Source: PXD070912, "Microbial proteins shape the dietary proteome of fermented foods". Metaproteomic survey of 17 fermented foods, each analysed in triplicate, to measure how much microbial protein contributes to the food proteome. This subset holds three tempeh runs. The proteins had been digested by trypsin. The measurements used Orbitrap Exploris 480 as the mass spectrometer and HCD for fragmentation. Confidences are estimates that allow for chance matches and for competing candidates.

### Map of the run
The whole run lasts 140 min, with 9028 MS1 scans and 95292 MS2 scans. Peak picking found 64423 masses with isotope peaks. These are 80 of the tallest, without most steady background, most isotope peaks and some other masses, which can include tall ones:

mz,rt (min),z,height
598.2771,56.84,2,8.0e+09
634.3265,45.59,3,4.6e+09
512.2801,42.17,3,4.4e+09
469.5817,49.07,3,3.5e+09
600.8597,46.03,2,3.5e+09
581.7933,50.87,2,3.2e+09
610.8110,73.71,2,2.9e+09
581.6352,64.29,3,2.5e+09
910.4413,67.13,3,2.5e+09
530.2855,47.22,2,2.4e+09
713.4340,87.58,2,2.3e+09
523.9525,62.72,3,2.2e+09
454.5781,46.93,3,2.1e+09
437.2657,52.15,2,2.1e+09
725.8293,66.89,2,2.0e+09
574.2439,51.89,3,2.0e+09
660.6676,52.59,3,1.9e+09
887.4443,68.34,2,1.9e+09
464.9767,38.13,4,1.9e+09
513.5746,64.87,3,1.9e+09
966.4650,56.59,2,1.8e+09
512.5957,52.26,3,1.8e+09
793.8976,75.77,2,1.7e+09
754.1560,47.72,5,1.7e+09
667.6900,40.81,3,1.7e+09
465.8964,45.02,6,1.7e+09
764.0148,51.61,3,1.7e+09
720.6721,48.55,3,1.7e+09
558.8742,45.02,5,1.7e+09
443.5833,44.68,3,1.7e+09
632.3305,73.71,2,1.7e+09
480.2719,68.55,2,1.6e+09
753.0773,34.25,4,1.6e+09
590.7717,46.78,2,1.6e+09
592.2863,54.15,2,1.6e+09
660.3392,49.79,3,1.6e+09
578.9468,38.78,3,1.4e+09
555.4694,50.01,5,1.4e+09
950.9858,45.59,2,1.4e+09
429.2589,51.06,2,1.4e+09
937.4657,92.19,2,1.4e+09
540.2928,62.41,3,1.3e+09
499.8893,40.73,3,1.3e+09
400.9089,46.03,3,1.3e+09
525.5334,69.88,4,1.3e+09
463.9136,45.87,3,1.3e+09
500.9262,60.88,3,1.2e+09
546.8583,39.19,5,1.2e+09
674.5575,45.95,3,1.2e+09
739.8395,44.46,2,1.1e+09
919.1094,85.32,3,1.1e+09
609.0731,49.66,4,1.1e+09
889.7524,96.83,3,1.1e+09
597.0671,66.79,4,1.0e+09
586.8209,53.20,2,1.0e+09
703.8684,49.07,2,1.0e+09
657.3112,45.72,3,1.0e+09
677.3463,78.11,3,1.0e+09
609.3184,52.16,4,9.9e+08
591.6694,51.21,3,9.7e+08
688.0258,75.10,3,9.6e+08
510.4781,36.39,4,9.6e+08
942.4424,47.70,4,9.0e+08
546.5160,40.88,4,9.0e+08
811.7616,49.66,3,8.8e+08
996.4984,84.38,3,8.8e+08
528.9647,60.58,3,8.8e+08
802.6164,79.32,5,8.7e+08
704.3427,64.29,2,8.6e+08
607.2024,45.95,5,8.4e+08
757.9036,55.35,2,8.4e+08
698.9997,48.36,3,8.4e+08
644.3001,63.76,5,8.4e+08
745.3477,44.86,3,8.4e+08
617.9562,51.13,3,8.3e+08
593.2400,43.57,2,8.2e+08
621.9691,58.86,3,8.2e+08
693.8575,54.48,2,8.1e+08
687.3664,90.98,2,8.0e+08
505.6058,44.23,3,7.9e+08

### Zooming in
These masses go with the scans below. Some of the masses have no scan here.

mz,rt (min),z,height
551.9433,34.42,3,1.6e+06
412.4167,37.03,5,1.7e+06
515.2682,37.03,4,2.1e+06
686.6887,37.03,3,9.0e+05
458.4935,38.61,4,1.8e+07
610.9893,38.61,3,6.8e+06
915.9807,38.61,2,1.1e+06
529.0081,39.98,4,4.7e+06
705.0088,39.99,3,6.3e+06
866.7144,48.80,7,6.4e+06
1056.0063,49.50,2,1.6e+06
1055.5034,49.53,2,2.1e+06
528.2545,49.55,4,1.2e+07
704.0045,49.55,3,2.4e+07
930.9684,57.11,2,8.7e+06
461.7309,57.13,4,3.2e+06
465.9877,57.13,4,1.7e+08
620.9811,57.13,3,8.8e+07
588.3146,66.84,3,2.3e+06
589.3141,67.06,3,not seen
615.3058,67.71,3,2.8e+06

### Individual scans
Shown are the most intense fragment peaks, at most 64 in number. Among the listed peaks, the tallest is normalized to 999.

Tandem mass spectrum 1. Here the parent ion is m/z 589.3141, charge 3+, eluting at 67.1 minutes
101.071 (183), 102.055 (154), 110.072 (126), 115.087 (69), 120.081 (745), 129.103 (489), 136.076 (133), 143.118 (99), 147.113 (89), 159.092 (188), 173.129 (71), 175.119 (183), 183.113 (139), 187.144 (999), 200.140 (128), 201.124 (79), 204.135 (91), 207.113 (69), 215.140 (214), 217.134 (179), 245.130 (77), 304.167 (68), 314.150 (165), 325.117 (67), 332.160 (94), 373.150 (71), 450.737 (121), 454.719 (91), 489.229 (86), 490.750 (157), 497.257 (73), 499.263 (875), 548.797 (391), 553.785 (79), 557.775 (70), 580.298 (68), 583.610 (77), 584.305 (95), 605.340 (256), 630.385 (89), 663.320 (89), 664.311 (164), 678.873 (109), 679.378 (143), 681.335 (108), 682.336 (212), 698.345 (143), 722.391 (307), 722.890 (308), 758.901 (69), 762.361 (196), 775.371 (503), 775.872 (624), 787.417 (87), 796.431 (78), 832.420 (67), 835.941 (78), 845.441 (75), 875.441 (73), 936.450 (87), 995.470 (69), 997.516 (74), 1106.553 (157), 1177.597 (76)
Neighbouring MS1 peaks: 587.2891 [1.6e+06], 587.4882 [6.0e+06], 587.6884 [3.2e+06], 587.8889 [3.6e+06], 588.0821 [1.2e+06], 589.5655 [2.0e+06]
Sequence: TLGKWAGLC[+57.0215]KIDSEGK via the M+3 peak - probable
Peak labels: 102.055 is Imm-E; 129.103 is y1-H2O; 147.113 is y1; 159.092 is Imm-W; 187.144 is a2; 204.135 is y2; 215.140 is b2; 553.785 is y10++; 580.298 is y11-H2O++; 682.336 is y12++; 936.450 is y8; 1106.553 is y10; 1177.597 is y11

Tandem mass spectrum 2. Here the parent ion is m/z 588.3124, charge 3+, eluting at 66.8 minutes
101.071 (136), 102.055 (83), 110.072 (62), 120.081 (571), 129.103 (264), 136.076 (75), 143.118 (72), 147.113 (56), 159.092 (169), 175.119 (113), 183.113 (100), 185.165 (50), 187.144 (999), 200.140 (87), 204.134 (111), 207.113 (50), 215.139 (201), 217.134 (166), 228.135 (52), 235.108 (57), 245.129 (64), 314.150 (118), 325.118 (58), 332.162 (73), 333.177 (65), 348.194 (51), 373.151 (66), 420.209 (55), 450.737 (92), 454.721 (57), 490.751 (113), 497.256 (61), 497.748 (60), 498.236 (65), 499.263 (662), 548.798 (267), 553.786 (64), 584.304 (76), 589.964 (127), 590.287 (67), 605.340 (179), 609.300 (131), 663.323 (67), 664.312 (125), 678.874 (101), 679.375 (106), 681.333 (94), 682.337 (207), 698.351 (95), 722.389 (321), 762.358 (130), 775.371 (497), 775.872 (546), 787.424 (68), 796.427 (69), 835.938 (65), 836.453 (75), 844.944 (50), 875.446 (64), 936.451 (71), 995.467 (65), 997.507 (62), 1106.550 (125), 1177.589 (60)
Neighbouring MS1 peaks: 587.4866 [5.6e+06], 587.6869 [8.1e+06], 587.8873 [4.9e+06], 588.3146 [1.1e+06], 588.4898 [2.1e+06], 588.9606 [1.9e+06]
Sequence: TLGKWAGLC[+57.0215]KIDSEGK - confident
Peak labels: 102.055 is Imm-E; 129.103 is y1-H2O; 147.113 is y1; 159.092 is Imm-W; 187.144 is a2; 204.134 is y2; 215.139 is b2; 333.177 is y3; 420.209 is y4; 553.786 is y10++; 682.337 is y12++; 936.451 is y8; 1106.550 is y10; 1177.589 is y11

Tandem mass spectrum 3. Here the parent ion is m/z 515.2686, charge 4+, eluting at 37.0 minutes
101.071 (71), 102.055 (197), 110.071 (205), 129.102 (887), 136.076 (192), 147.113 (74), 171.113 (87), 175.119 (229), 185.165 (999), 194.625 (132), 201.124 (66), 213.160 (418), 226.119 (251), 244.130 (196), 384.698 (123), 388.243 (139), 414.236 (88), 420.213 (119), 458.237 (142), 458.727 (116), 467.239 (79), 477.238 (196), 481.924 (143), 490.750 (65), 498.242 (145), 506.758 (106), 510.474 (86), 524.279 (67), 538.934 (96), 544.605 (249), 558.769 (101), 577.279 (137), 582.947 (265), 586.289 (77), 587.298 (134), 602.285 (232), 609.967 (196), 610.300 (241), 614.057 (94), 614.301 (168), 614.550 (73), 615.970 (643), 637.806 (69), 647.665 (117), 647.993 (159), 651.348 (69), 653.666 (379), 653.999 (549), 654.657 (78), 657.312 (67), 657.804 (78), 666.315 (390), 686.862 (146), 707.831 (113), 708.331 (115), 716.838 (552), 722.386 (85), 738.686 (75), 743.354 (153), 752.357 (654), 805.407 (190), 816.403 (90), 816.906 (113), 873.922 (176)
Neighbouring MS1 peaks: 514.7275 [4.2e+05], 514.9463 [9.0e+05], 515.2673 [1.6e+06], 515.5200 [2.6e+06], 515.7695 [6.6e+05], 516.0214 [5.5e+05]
Sequence: VLVDKATGASYNAHGAN[+0.9840]GRR - confident
Peak labels: 110.071 is Imm-H; 136.076 is Imm-Y; 175.119 is y1; 185.165 is a2; 194.625 is y3++; 213.160 is b2; 244.130 is int DK; 384.698 is y7++; 388.243 is y3; 414.236 is int VDKA; 420.213 is y8++; 477.238 is y9++; 544.605 is y16+++; 558.769 is y10++; 582.947 is y17+++; 602.285 is y11++; 614.301 is y6-NH3; 615.970 is y18+++; 637.806 is y12++; 653.666 is y19+++; 653.999 is y19+++ 13C; 657.312 is y13-H2O++; 657.804 is y13-NH3++; 666.315 is y13++; 707.831 is y14-H2O++; 708.331 is y14-NH3++; 716.838 is y14++; 743.354 is y15-H2O++; 752.357 is y15++; 816.403 is y16++; 816.906 is y16++ 13C; 873.922 is y17++

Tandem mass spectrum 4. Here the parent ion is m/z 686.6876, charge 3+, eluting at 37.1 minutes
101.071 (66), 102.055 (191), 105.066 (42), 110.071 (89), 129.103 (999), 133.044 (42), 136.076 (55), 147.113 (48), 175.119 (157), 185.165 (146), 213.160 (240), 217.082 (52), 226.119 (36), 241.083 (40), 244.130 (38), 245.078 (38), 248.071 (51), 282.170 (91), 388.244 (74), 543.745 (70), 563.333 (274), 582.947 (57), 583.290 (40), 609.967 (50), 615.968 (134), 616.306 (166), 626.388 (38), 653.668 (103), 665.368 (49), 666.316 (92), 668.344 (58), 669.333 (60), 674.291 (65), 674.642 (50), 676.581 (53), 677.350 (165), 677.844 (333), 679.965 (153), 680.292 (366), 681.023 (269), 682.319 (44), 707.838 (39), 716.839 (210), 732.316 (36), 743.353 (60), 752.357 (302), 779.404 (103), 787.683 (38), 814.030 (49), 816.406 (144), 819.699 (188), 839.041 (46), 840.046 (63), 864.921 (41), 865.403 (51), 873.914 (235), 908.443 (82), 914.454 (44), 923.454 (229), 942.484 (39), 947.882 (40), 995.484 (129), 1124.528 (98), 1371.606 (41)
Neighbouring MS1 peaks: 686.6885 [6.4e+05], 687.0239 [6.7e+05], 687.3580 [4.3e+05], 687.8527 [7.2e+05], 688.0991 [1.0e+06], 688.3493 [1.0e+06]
Same neutral mass as scan 3, at another charge and at about the same time. Shared peaks include that scan's y13++, y14++, y15++, y16++, y17++, y17+++, y18+++ and y19+++.
Sequence: VLVDKATGASYNAHGAN[+0.9840]GRR - likely; or VLVDKATGASYN[+0.9840]AHGANGRR - unlikely
Peak labels under the best match: 110.071 is Imm-H; 136.076 is Imm-Y; 175.119 is y1; 185.165 is a2; 213.160 is b2; 388.244 is y3; 582.947 is y17+++; 615.968 is y18+++; 616.306 is y18+++ 13C; 626.388 is b6; 653.668 is y19+++; 666.316 is y13++; 707.838 is y14-H2O++; 716.839 is y14++; 743.353 is y15-H2O++; 752.357 is y15++; 816.406 is y16++; 864.921 is y17-H2O++; 865.403 is y17-NH3++; 873.914 is y17++; 914.454 is y18-H2O++; 923.454 is y18++

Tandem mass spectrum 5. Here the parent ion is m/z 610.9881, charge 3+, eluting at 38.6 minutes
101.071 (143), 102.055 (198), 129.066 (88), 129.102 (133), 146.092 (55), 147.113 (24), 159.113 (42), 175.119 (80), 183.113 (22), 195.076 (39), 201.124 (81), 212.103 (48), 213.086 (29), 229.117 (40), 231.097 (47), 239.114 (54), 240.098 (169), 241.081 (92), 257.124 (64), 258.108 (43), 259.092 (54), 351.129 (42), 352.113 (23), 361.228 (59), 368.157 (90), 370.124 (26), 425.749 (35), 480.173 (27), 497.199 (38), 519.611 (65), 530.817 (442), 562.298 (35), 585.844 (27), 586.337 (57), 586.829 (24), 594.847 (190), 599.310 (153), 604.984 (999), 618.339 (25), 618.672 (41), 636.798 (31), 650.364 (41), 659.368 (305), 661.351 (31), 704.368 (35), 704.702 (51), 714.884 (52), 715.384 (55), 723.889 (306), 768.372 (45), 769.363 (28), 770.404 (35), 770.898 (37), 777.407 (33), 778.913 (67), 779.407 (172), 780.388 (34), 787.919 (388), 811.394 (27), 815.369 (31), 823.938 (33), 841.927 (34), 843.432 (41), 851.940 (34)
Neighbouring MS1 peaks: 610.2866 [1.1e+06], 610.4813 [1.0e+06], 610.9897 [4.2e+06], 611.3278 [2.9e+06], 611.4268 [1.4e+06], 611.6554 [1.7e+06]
Sequence: QQQEEQPLEVRKYR - confident
Peak labels: 101.071 is a1; 102.055 is Imm-E; 175.119 is y1; 201.124 is int EV-CO; 229.117 is int EV; 231.097 is int EE-CO; 239.114 is b2-H2O; 240.098 is b2-NH3; 241.081 is int EE-H2O; 257.124 is b2; 258.108 is int QE; 259.092 is int EE; 361.228 is y5++; 368.157 is b3-NH3; 425.749 is y6++; 497.199 is b4-NH3; 530.817 is y8++; 585.844 is y9-H2O++; 586.337 is y9-NH3++; 594.847 is y9++; 604.984 is prec-H2O+++; 650.364 is y10-H2O++; 659.368 is y10++; 714.884 is y11-H2O++; 715.384 is y11-H2O++ 13C; 723.889 is y11++; 778.913 is y12-H2O++; 779.407 is y12-NH3++; 787.919 is y12++; 843.432 is y13-NH3++; 851.940 is y13++

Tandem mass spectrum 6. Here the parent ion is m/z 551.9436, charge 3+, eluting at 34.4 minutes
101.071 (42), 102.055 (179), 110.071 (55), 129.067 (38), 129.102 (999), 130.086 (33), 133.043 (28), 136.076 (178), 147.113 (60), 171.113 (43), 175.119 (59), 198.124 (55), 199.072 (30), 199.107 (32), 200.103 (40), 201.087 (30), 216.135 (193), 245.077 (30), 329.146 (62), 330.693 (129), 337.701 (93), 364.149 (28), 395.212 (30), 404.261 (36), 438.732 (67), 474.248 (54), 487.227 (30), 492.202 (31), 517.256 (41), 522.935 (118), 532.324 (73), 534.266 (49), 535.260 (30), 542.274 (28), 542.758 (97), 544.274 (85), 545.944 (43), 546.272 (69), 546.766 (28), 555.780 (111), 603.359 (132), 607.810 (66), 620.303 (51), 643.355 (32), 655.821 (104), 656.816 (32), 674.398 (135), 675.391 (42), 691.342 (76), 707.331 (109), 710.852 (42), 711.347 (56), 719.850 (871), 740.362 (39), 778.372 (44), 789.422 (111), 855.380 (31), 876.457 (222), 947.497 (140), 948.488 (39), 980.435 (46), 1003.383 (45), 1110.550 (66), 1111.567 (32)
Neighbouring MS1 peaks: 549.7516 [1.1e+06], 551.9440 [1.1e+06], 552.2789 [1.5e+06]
Sequence: SKGAAEYASDAAQRTK - confident
Peak labels: 101.071 is Imm-Q; 102.055 is Imm-E; 129.067 is int GA; 129.102 is y1-H2O; 130.086 is y1-NH3; 136.076 is Imm-Y; 147.113 is y1; 198.124 is b2-H2O; 199.107 is b2-NH3; 200.103 is int AQ; 201.087 is int AE; 216.135 is b2; 329.146 is int GAAE; 337.701 is y6++; 364.149 is int AEY; 395.212 is y7++; 404.261 is y3; 438.732 is y8++; 474.248 is y9++; 522.935 is y15+++; 532.324 is y4; 544.274 is b6; 545.944 is prec-H2O+++; 546.272 is prec-NH3+++; 555.780 is y10++; 603.359 is y5; 620.303 is y11++; 655.821 is y12++; 674.398 is y6; 691.342 is y13++; 707.331 is b7; 710.852 is y14-H2O++; 711.347 is y14-NH3++; 719.850 is y14++; 778.372 is b8; 789.422 is y7; 876.457 is y8; 947.497 is y9; 980.435 is b10; 1110.550 is y10

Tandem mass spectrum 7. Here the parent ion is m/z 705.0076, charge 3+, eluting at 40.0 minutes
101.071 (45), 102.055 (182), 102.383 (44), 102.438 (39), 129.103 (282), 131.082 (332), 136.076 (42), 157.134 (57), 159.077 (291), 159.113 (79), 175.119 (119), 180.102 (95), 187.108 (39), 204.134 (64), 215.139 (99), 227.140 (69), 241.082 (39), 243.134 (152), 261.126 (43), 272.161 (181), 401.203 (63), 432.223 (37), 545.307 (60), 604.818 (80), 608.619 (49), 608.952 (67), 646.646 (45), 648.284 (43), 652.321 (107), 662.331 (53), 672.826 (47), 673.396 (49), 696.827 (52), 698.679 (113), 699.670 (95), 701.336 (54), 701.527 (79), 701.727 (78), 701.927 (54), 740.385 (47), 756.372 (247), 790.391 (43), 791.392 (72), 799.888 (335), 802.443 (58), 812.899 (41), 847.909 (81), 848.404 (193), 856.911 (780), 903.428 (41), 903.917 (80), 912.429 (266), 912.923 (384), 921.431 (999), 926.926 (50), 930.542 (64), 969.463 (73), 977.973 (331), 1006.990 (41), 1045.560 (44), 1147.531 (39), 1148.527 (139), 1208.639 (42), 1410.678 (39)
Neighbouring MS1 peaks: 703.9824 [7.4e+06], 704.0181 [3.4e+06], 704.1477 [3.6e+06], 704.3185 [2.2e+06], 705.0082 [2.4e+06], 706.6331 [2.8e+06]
Sequence: SAIENSTSDYDKEKLQER - confident
Peak labels: 101.071 is Imm-Q; 102.055 is Imm-E; 131.082 is a2; 136.076 is Imm-Y; 159.077 is b2; 175.119 is y1; 215.139 is int IE-CO; 243.134 is int IE; 272.161 is b3; 401.203 is b4; 432.223 is y3; 545.307 is y4; 604.818 is y9++; 652.321 is y16+++; 662.331 is y10++; 673.396 is y5; 756.372 is y12++; 799.888 is y13++; 802.443 is y6; 847.909 is y14-H2O++; 848.404 is y14-NH3++; 856.911 is y14++; 912.429 is y15-H2O++; 912.923 is y15-NH3++; 921.431 is y15++; 930.542 is y7; 969.463 is y16-NH3++; 977.973 is y16++; 1045.560 is y8; 1208.639 is y9; 1410.678 is y11

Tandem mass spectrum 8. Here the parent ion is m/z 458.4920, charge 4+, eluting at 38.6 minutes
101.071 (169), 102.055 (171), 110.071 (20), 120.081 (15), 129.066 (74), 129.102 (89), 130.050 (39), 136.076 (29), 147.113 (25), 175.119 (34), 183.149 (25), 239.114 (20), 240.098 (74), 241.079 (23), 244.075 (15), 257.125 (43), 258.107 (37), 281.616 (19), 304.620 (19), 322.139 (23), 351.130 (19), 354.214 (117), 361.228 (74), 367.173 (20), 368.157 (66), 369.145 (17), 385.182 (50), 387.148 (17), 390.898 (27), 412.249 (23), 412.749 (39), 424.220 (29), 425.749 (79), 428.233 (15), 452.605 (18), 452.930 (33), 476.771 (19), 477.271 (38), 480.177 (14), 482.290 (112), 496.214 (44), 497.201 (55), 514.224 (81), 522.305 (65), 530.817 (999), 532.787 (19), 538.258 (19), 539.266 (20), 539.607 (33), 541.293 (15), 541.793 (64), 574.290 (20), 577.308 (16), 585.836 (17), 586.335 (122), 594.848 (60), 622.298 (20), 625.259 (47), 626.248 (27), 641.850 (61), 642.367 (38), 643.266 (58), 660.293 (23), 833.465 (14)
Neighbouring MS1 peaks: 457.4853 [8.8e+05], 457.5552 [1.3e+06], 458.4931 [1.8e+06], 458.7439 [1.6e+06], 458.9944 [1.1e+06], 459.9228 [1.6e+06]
The same neutral mass as scan 5, in a different charge state and at about the same time. Shared peaks include that scan's b2, y1, y5++, y6++, y8++ and y9++.
Sequence: QQQEEQPLEVRKYR - confident
Peak labels: 101.071 is a1; 102.055 is Imm-E; 136.076 is Imm-Y; 175.119 is y1; 239.114 is b2-H2O; 240.098 is b2-NH3; 257.125 is b2; 258.107 is int QE; 354.214 is y8+++; 361.228 is y5++; 367.173 is b3-H2O; 368.157 is b3-NH3; 385.182 is b3; 425.749 is y6++; 482.290 is y7++; 496.214 is b4-H2O; 497.201 is b4-NH3; 514.224 is b4; 522.305 is y8-NH3++; 530.817 is y8++; 585.836 is y9-H2O++; 586.335 is y9-NH3++; 594.848 is y9++; 625.259 is b5-H2O; 626.248 is b5-NH3; 643.266 is b5; 833.465 is y6-NH3

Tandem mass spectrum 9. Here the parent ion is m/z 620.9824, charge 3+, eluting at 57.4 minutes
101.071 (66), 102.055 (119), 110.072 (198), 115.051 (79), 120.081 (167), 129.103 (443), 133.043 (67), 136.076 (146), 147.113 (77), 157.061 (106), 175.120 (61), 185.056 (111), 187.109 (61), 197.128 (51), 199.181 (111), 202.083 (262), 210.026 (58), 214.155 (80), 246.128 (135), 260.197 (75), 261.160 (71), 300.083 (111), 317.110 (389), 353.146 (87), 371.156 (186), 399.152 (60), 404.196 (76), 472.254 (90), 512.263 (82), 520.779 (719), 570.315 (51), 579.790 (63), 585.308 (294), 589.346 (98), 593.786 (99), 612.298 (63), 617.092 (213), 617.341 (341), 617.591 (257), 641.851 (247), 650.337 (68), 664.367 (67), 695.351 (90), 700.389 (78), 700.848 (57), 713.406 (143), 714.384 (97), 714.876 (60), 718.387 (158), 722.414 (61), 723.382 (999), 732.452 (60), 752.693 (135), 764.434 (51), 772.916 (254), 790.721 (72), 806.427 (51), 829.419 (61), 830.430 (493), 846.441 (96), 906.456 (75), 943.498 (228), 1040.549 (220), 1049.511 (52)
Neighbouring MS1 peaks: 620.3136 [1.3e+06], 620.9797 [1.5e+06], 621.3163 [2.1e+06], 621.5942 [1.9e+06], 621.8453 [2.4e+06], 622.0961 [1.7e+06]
Sequence: SNDVYLPRDEAFGHLK - probable
Peak labels: 102.055 is Imm-E; 110.072 is Imm-H; 120.081 is Imm-F; 129.103 is y1-H2O; 136.076 is Imm-Y; 147.113 is y1; 185.056 is b2-NH3; 202.083 is b2; 260.197 is y2; 300.083 is b3-NH3; 317.110 is b3; 399.152 is b4-NH3; 585.308 is y10++; 641.851 is y11++; 723.382 is y12++; 772.916 is y13++; 830.430 is y14++

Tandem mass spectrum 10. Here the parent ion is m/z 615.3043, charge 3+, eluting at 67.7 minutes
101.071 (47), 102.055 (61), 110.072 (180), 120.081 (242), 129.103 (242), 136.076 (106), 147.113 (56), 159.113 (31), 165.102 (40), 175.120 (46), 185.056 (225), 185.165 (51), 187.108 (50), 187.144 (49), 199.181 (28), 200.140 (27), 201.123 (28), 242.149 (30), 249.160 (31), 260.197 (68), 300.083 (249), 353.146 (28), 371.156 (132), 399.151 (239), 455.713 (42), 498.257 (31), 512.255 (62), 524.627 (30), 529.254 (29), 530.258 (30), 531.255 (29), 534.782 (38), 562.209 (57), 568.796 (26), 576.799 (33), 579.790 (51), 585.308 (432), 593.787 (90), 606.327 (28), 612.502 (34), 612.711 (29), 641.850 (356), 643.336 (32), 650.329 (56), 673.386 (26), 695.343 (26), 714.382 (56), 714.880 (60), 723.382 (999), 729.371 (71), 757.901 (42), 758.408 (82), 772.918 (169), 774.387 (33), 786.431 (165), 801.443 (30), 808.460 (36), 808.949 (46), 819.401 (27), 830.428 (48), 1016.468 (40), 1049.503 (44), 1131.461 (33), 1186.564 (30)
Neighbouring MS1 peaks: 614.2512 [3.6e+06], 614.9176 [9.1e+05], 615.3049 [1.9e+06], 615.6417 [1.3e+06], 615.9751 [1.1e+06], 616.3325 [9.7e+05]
Sequence: SN[-17.0265]DVYLPRDEAFGHLK - possible
Peak labels: 102.055 is Imm-E; 110.072 is Imm-H; 120.081 is Imm-F; 129.103 is y1-H2O; 136.076 is Imm-Y; 147.113 is y1; 185.056 is b2; 260.197 is y2; 300.083 is b3; 371.156 is a4; 399.151 is b4; 562.209 is b5; 576.799 is y10-NH3++; 585.308 is y10++; 641.850 is y11++; 714.382 is y12-H2O++; 714.880 is y12-H2O++ 13C; 723.382 is y12++; 772.918 is y13++; 830.428 is y14++

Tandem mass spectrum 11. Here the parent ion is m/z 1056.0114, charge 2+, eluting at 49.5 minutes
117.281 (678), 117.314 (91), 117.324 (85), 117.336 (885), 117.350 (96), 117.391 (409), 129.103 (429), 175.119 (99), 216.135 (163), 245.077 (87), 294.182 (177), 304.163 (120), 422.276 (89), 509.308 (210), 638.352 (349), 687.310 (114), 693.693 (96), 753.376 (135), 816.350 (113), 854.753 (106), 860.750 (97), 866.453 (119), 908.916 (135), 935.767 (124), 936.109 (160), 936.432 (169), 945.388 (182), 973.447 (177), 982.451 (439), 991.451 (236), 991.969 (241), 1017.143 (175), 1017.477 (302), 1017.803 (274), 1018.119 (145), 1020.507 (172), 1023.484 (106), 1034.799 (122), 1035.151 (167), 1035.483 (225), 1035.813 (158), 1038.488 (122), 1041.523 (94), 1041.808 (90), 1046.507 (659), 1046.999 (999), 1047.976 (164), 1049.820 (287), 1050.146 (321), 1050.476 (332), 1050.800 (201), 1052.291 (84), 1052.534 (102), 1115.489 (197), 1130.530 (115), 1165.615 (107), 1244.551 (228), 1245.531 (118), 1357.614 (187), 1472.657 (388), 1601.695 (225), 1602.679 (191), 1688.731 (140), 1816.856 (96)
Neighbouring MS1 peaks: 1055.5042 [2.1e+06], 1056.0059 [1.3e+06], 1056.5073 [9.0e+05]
Sequence: SGGERAEEEGIEIDESKFK via the M+1 peak - confident
Peak labels: 129.103 is y1-H2O; 294.182 is y2; 422.276 is y3; 509.308 is y4; 638.352 is y5; 687.310 is b7; 753.376 is y6; 816.350 is b8; 866.453 is y7; 908.916 is b17++; 945.388 is b9; 973.447 is b18-H2O++; 982.451 is b18++; 1046.507 is prec-H2O++; 1046.999 is prec-NH3++; 1115.489 is b11; 1165.615 is y10; 1244.551 is b12; 1357.614 is b13; 1472.657 is b14; 1601.695 is b15; 1688.731 is b16

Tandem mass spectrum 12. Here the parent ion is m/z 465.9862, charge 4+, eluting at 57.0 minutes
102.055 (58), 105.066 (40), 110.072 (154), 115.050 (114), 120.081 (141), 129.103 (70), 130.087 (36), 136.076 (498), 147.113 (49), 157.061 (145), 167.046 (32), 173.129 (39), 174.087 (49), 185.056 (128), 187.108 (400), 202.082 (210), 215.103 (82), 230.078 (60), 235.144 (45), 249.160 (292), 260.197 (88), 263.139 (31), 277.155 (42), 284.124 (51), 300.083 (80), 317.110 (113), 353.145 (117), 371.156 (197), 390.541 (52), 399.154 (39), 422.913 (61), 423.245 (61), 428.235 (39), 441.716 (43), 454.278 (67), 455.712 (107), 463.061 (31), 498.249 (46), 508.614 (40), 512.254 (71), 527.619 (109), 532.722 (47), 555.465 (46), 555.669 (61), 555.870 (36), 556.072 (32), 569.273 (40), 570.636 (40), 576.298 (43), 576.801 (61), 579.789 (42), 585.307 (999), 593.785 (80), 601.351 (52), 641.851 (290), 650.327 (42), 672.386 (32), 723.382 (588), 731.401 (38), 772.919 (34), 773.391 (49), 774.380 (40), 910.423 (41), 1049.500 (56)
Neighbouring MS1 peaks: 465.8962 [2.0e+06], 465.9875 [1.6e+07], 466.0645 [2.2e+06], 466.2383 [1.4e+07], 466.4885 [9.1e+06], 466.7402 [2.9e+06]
Same neutral mass as scan 9, at another charge and at about the same time. Shared peaks include scan 9's b2, b3, y1, y2, y10++, y11++, y12++ and y13++.
Sequence: SNDVYLPRDEAFGHLK - confident
Peak labels: 102.055 is Imm-E; 110.072 is Imm-H; 120.081 is Imm-F; 129.103 is y1-H2O; 130.087 is y1-NH3; 136.076 is Imm-Y; 147.113 is y1; 174.087 is a2; 185.056 is b2-NH3; 187.108 is int DV-CO; 202.082 is b2; 215.103 is int DV; 230.078 is int ND; 235.144 is int VY-CO; 249.160 is int YL-CO; 260.197 is y2; 263.139 is int VY; 277.155 is int YL; 300.083 is b3-NH3; 317.110 is b3; 390.541 is y10+++; 399.154 is b4-NH3; 428.235 is y11+++; 454.278 is y4; 569.273 is int PRDEA; 576.298 is y10-H2O++; 585.307 is y10++; 601.351 is y5; 641.851 is y11++; 672.386 is y6; 723.382 is y12++; 772.919 is y13++

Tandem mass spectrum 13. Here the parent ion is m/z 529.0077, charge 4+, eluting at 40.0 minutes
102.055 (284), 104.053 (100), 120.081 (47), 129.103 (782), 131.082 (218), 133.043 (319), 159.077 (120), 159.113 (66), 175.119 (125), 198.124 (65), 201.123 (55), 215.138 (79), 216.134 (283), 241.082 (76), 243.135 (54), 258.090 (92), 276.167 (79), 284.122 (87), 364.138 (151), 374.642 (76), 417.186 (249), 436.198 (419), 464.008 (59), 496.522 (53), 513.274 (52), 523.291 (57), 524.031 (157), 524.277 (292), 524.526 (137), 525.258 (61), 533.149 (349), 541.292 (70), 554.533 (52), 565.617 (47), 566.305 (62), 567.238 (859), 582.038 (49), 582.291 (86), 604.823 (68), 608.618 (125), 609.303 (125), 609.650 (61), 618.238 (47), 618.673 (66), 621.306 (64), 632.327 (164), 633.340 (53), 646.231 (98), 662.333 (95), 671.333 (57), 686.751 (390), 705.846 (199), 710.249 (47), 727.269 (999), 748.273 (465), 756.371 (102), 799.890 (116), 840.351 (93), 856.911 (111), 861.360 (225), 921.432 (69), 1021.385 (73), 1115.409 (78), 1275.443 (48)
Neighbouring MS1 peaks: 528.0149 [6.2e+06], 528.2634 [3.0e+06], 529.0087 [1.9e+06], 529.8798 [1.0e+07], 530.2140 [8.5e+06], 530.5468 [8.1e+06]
The same neutral mass as scan 7, in a different charge state and at about the same time. The peaks in common include scan 7's b2, y1, y9++, y10++, y12++, y13++, y14++ and y15++.
Sequence: SAIENSTSDYDKEKLQER - probable
Peak labels: 102.055 is Imm-E; 131.082 is a2; 159.077 is b2; 175.119 is y1; 523.291 is y8++; 604.823 is y9++; 662.333 is y10++; 705.846 is y11++; 756.371 is y12++; 799.890 is y13++; 856.911 is y14++; 921.432 is y15++

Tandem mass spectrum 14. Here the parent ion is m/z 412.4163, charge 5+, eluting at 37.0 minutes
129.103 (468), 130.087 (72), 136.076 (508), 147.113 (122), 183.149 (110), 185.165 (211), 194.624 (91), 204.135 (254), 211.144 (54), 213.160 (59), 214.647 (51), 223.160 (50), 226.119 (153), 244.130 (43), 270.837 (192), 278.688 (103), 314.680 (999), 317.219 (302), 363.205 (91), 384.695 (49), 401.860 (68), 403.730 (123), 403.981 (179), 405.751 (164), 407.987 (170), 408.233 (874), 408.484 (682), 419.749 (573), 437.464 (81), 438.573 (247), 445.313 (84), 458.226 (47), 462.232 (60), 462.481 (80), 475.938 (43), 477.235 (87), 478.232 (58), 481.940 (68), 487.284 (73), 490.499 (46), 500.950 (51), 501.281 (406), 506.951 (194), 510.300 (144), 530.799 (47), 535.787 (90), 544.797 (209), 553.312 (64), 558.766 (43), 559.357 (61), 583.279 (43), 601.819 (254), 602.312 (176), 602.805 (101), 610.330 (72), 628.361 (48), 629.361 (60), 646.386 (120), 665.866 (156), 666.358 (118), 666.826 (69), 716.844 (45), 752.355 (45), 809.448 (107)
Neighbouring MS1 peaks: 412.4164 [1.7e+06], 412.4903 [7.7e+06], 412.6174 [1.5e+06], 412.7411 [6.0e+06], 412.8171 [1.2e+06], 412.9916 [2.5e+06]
The same neutral mass as scan 3, in a different charge state and at about the same time. Shared peaks include that scan's b2, y3++, y7++, y9++, y10++, y14++ and y15++.
Sequence: VLVDKATGASYNAHGAN[+0.9840]GRR - likely
Peak labels: 130.087 is y3+++; 136.076 is Imm-Y; 185.165 is a2; 194.624 is y3++; 213.160 is b2; 384.695 is y7++; 401.860 is y11+++; 477.235 is y9++; 478.232 is y14+++; 558.766 is y10++; 610.330 is b12++; 716.844 is y14++; 752.355 is y15++

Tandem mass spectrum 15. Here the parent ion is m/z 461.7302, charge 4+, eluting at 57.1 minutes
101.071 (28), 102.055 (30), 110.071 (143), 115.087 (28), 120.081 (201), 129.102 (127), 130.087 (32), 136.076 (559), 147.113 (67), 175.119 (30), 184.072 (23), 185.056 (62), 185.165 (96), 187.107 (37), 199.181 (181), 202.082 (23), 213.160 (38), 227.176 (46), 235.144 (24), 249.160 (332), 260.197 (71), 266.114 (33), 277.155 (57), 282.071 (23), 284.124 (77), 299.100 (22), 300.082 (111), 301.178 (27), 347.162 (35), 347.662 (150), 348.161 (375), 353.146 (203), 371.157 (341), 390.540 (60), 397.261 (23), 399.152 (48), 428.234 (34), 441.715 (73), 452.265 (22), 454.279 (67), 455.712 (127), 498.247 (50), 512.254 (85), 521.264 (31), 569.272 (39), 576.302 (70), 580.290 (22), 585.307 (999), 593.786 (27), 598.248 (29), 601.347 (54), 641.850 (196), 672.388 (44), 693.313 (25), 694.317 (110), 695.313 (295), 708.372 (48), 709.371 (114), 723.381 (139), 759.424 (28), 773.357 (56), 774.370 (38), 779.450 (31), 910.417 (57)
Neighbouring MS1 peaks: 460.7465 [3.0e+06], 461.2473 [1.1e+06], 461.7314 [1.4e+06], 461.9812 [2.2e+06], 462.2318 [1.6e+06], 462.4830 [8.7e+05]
Against scan 12, the neutral mass is about 17.02 Da lighter. The peaks in common include that scan's y4, y5, y6, y10++, y10+++, y11++, y11+++ and y12++. Moved by the same mass: scan 12's b2 to 185.056, b3 to 300.082.
Sequence: SN[-17.0265]DVYLPRDEAFGHLK - possible
Peak labels: 102.055 is Imm-E; 110.071 is Imm-H; 120.081 is Imm-F; 129.102 is y1-H2O; 130.087 is y1-NH3; 136.076 is Imm-Y; 147.113 is y1; 185.056 is b2; 249.160 is int YL-CO; 260.197 is y2; 277.155 is int YL; 282.071 is b3-H2O; 300.082 is b3; 301.178 is y5++; 371.157 is a4; 390.540 is y10+++; 397.261 is y3; 399.152 is b4; 428.234 is y11+++; 454.279 is y4; 569.272 is int PRDEA; 576.302 is y10-H2O++; 585.307 is y10++; 601.347 is y5; 641.850 is y11++; 672.388 is y6; 723.381 is y12++

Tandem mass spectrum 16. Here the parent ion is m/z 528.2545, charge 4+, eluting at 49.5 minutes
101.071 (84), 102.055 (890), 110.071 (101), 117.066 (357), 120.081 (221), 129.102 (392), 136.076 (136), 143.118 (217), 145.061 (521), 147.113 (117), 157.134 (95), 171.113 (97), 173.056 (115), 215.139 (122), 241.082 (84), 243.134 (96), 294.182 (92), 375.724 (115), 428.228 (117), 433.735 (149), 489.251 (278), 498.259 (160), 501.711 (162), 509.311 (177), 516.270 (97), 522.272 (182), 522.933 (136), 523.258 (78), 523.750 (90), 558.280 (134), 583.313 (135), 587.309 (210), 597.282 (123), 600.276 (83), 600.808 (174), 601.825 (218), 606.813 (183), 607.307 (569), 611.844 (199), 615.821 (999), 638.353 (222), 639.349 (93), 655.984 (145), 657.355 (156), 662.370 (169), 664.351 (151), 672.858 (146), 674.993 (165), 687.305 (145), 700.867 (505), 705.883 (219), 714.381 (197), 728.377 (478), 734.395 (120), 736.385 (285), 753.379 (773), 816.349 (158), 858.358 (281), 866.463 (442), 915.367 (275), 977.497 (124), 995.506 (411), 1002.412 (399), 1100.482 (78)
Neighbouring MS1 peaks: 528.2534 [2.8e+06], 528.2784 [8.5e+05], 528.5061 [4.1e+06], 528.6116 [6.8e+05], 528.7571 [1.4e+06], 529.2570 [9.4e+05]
Sequence: SGGERAEEEGIEIDESKFK - confident
Peak labels: 102.055 is Imm-E; 117.066 is a2; 120.081 is Imm-F; 129.102 is y1-H2O; 145.061 is b2; 147.113 is y1; 294.182 is y2; 433.735 is y7++; 489.251 is y8-H2O++; 498.259 is y8++; 501.711 is b10++; 509.311 is y4; 523.750 is prec-H2O++++; 583.313 is y10++; 638.353 is y5; 655.984 is y17+++; 674.993 is y18+++; 687.305 is b7; 753.379 is y6; 816.349 is b8; 866.463 is y7; 977.497 is y8-H2O; 995.506 is y8; 1002.412 is b10

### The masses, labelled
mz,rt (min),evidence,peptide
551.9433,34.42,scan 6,SKGAAEYASDAAQRTK
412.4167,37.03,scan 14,VLVDKATGASYNAHGAN[+0.9840]GRR (uncertain)
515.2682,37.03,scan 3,VLVDKATGASYNAHGAN[+0.9840]GRR
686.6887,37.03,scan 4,VLVDKATGASYNAHGAN[+0.9840]GRR (uncertain)
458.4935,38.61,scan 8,QQQEEQPLEVRKYR
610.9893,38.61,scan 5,QQQEEQPLEVRKYR
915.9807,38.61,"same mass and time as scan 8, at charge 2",QQQEEQPLEVRKYR
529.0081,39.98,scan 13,SAIENSTSDYDKEKLQER
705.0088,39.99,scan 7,SAIENSTSDYDKEKLQER
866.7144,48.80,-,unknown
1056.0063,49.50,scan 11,SGGERAEEEGIEIDESKFK via the M+1 peak
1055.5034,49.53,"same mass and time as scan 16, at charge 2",SGGERAEEEGIEIDESKFK
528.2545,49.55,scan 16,SGGERAEEEGIEIDESKFK
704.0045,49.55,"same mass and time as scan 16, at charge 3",SGGERAEEEGIEIDESKFK
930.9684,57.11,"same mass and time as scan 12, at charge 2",SNDVYLPRDEAFGHLK
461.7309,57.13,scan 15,SN[-17.0265]DVYLPRDEAFGHLK (uncertain)
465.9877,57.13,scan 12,SNDVYLPRDEAFGHLK
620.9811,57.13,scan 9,SNDVYLPRDEAFGHLK
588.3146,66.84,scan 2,TLGKWAGLC[+57.0215]KIDSEGK
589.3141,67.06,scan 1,TLGKWAGLC[+57.0215]KIDSEGK via the M+3 peak
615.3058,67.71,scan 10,SN[-17.0265]DVYLPRDEAFGHLK (only a guess)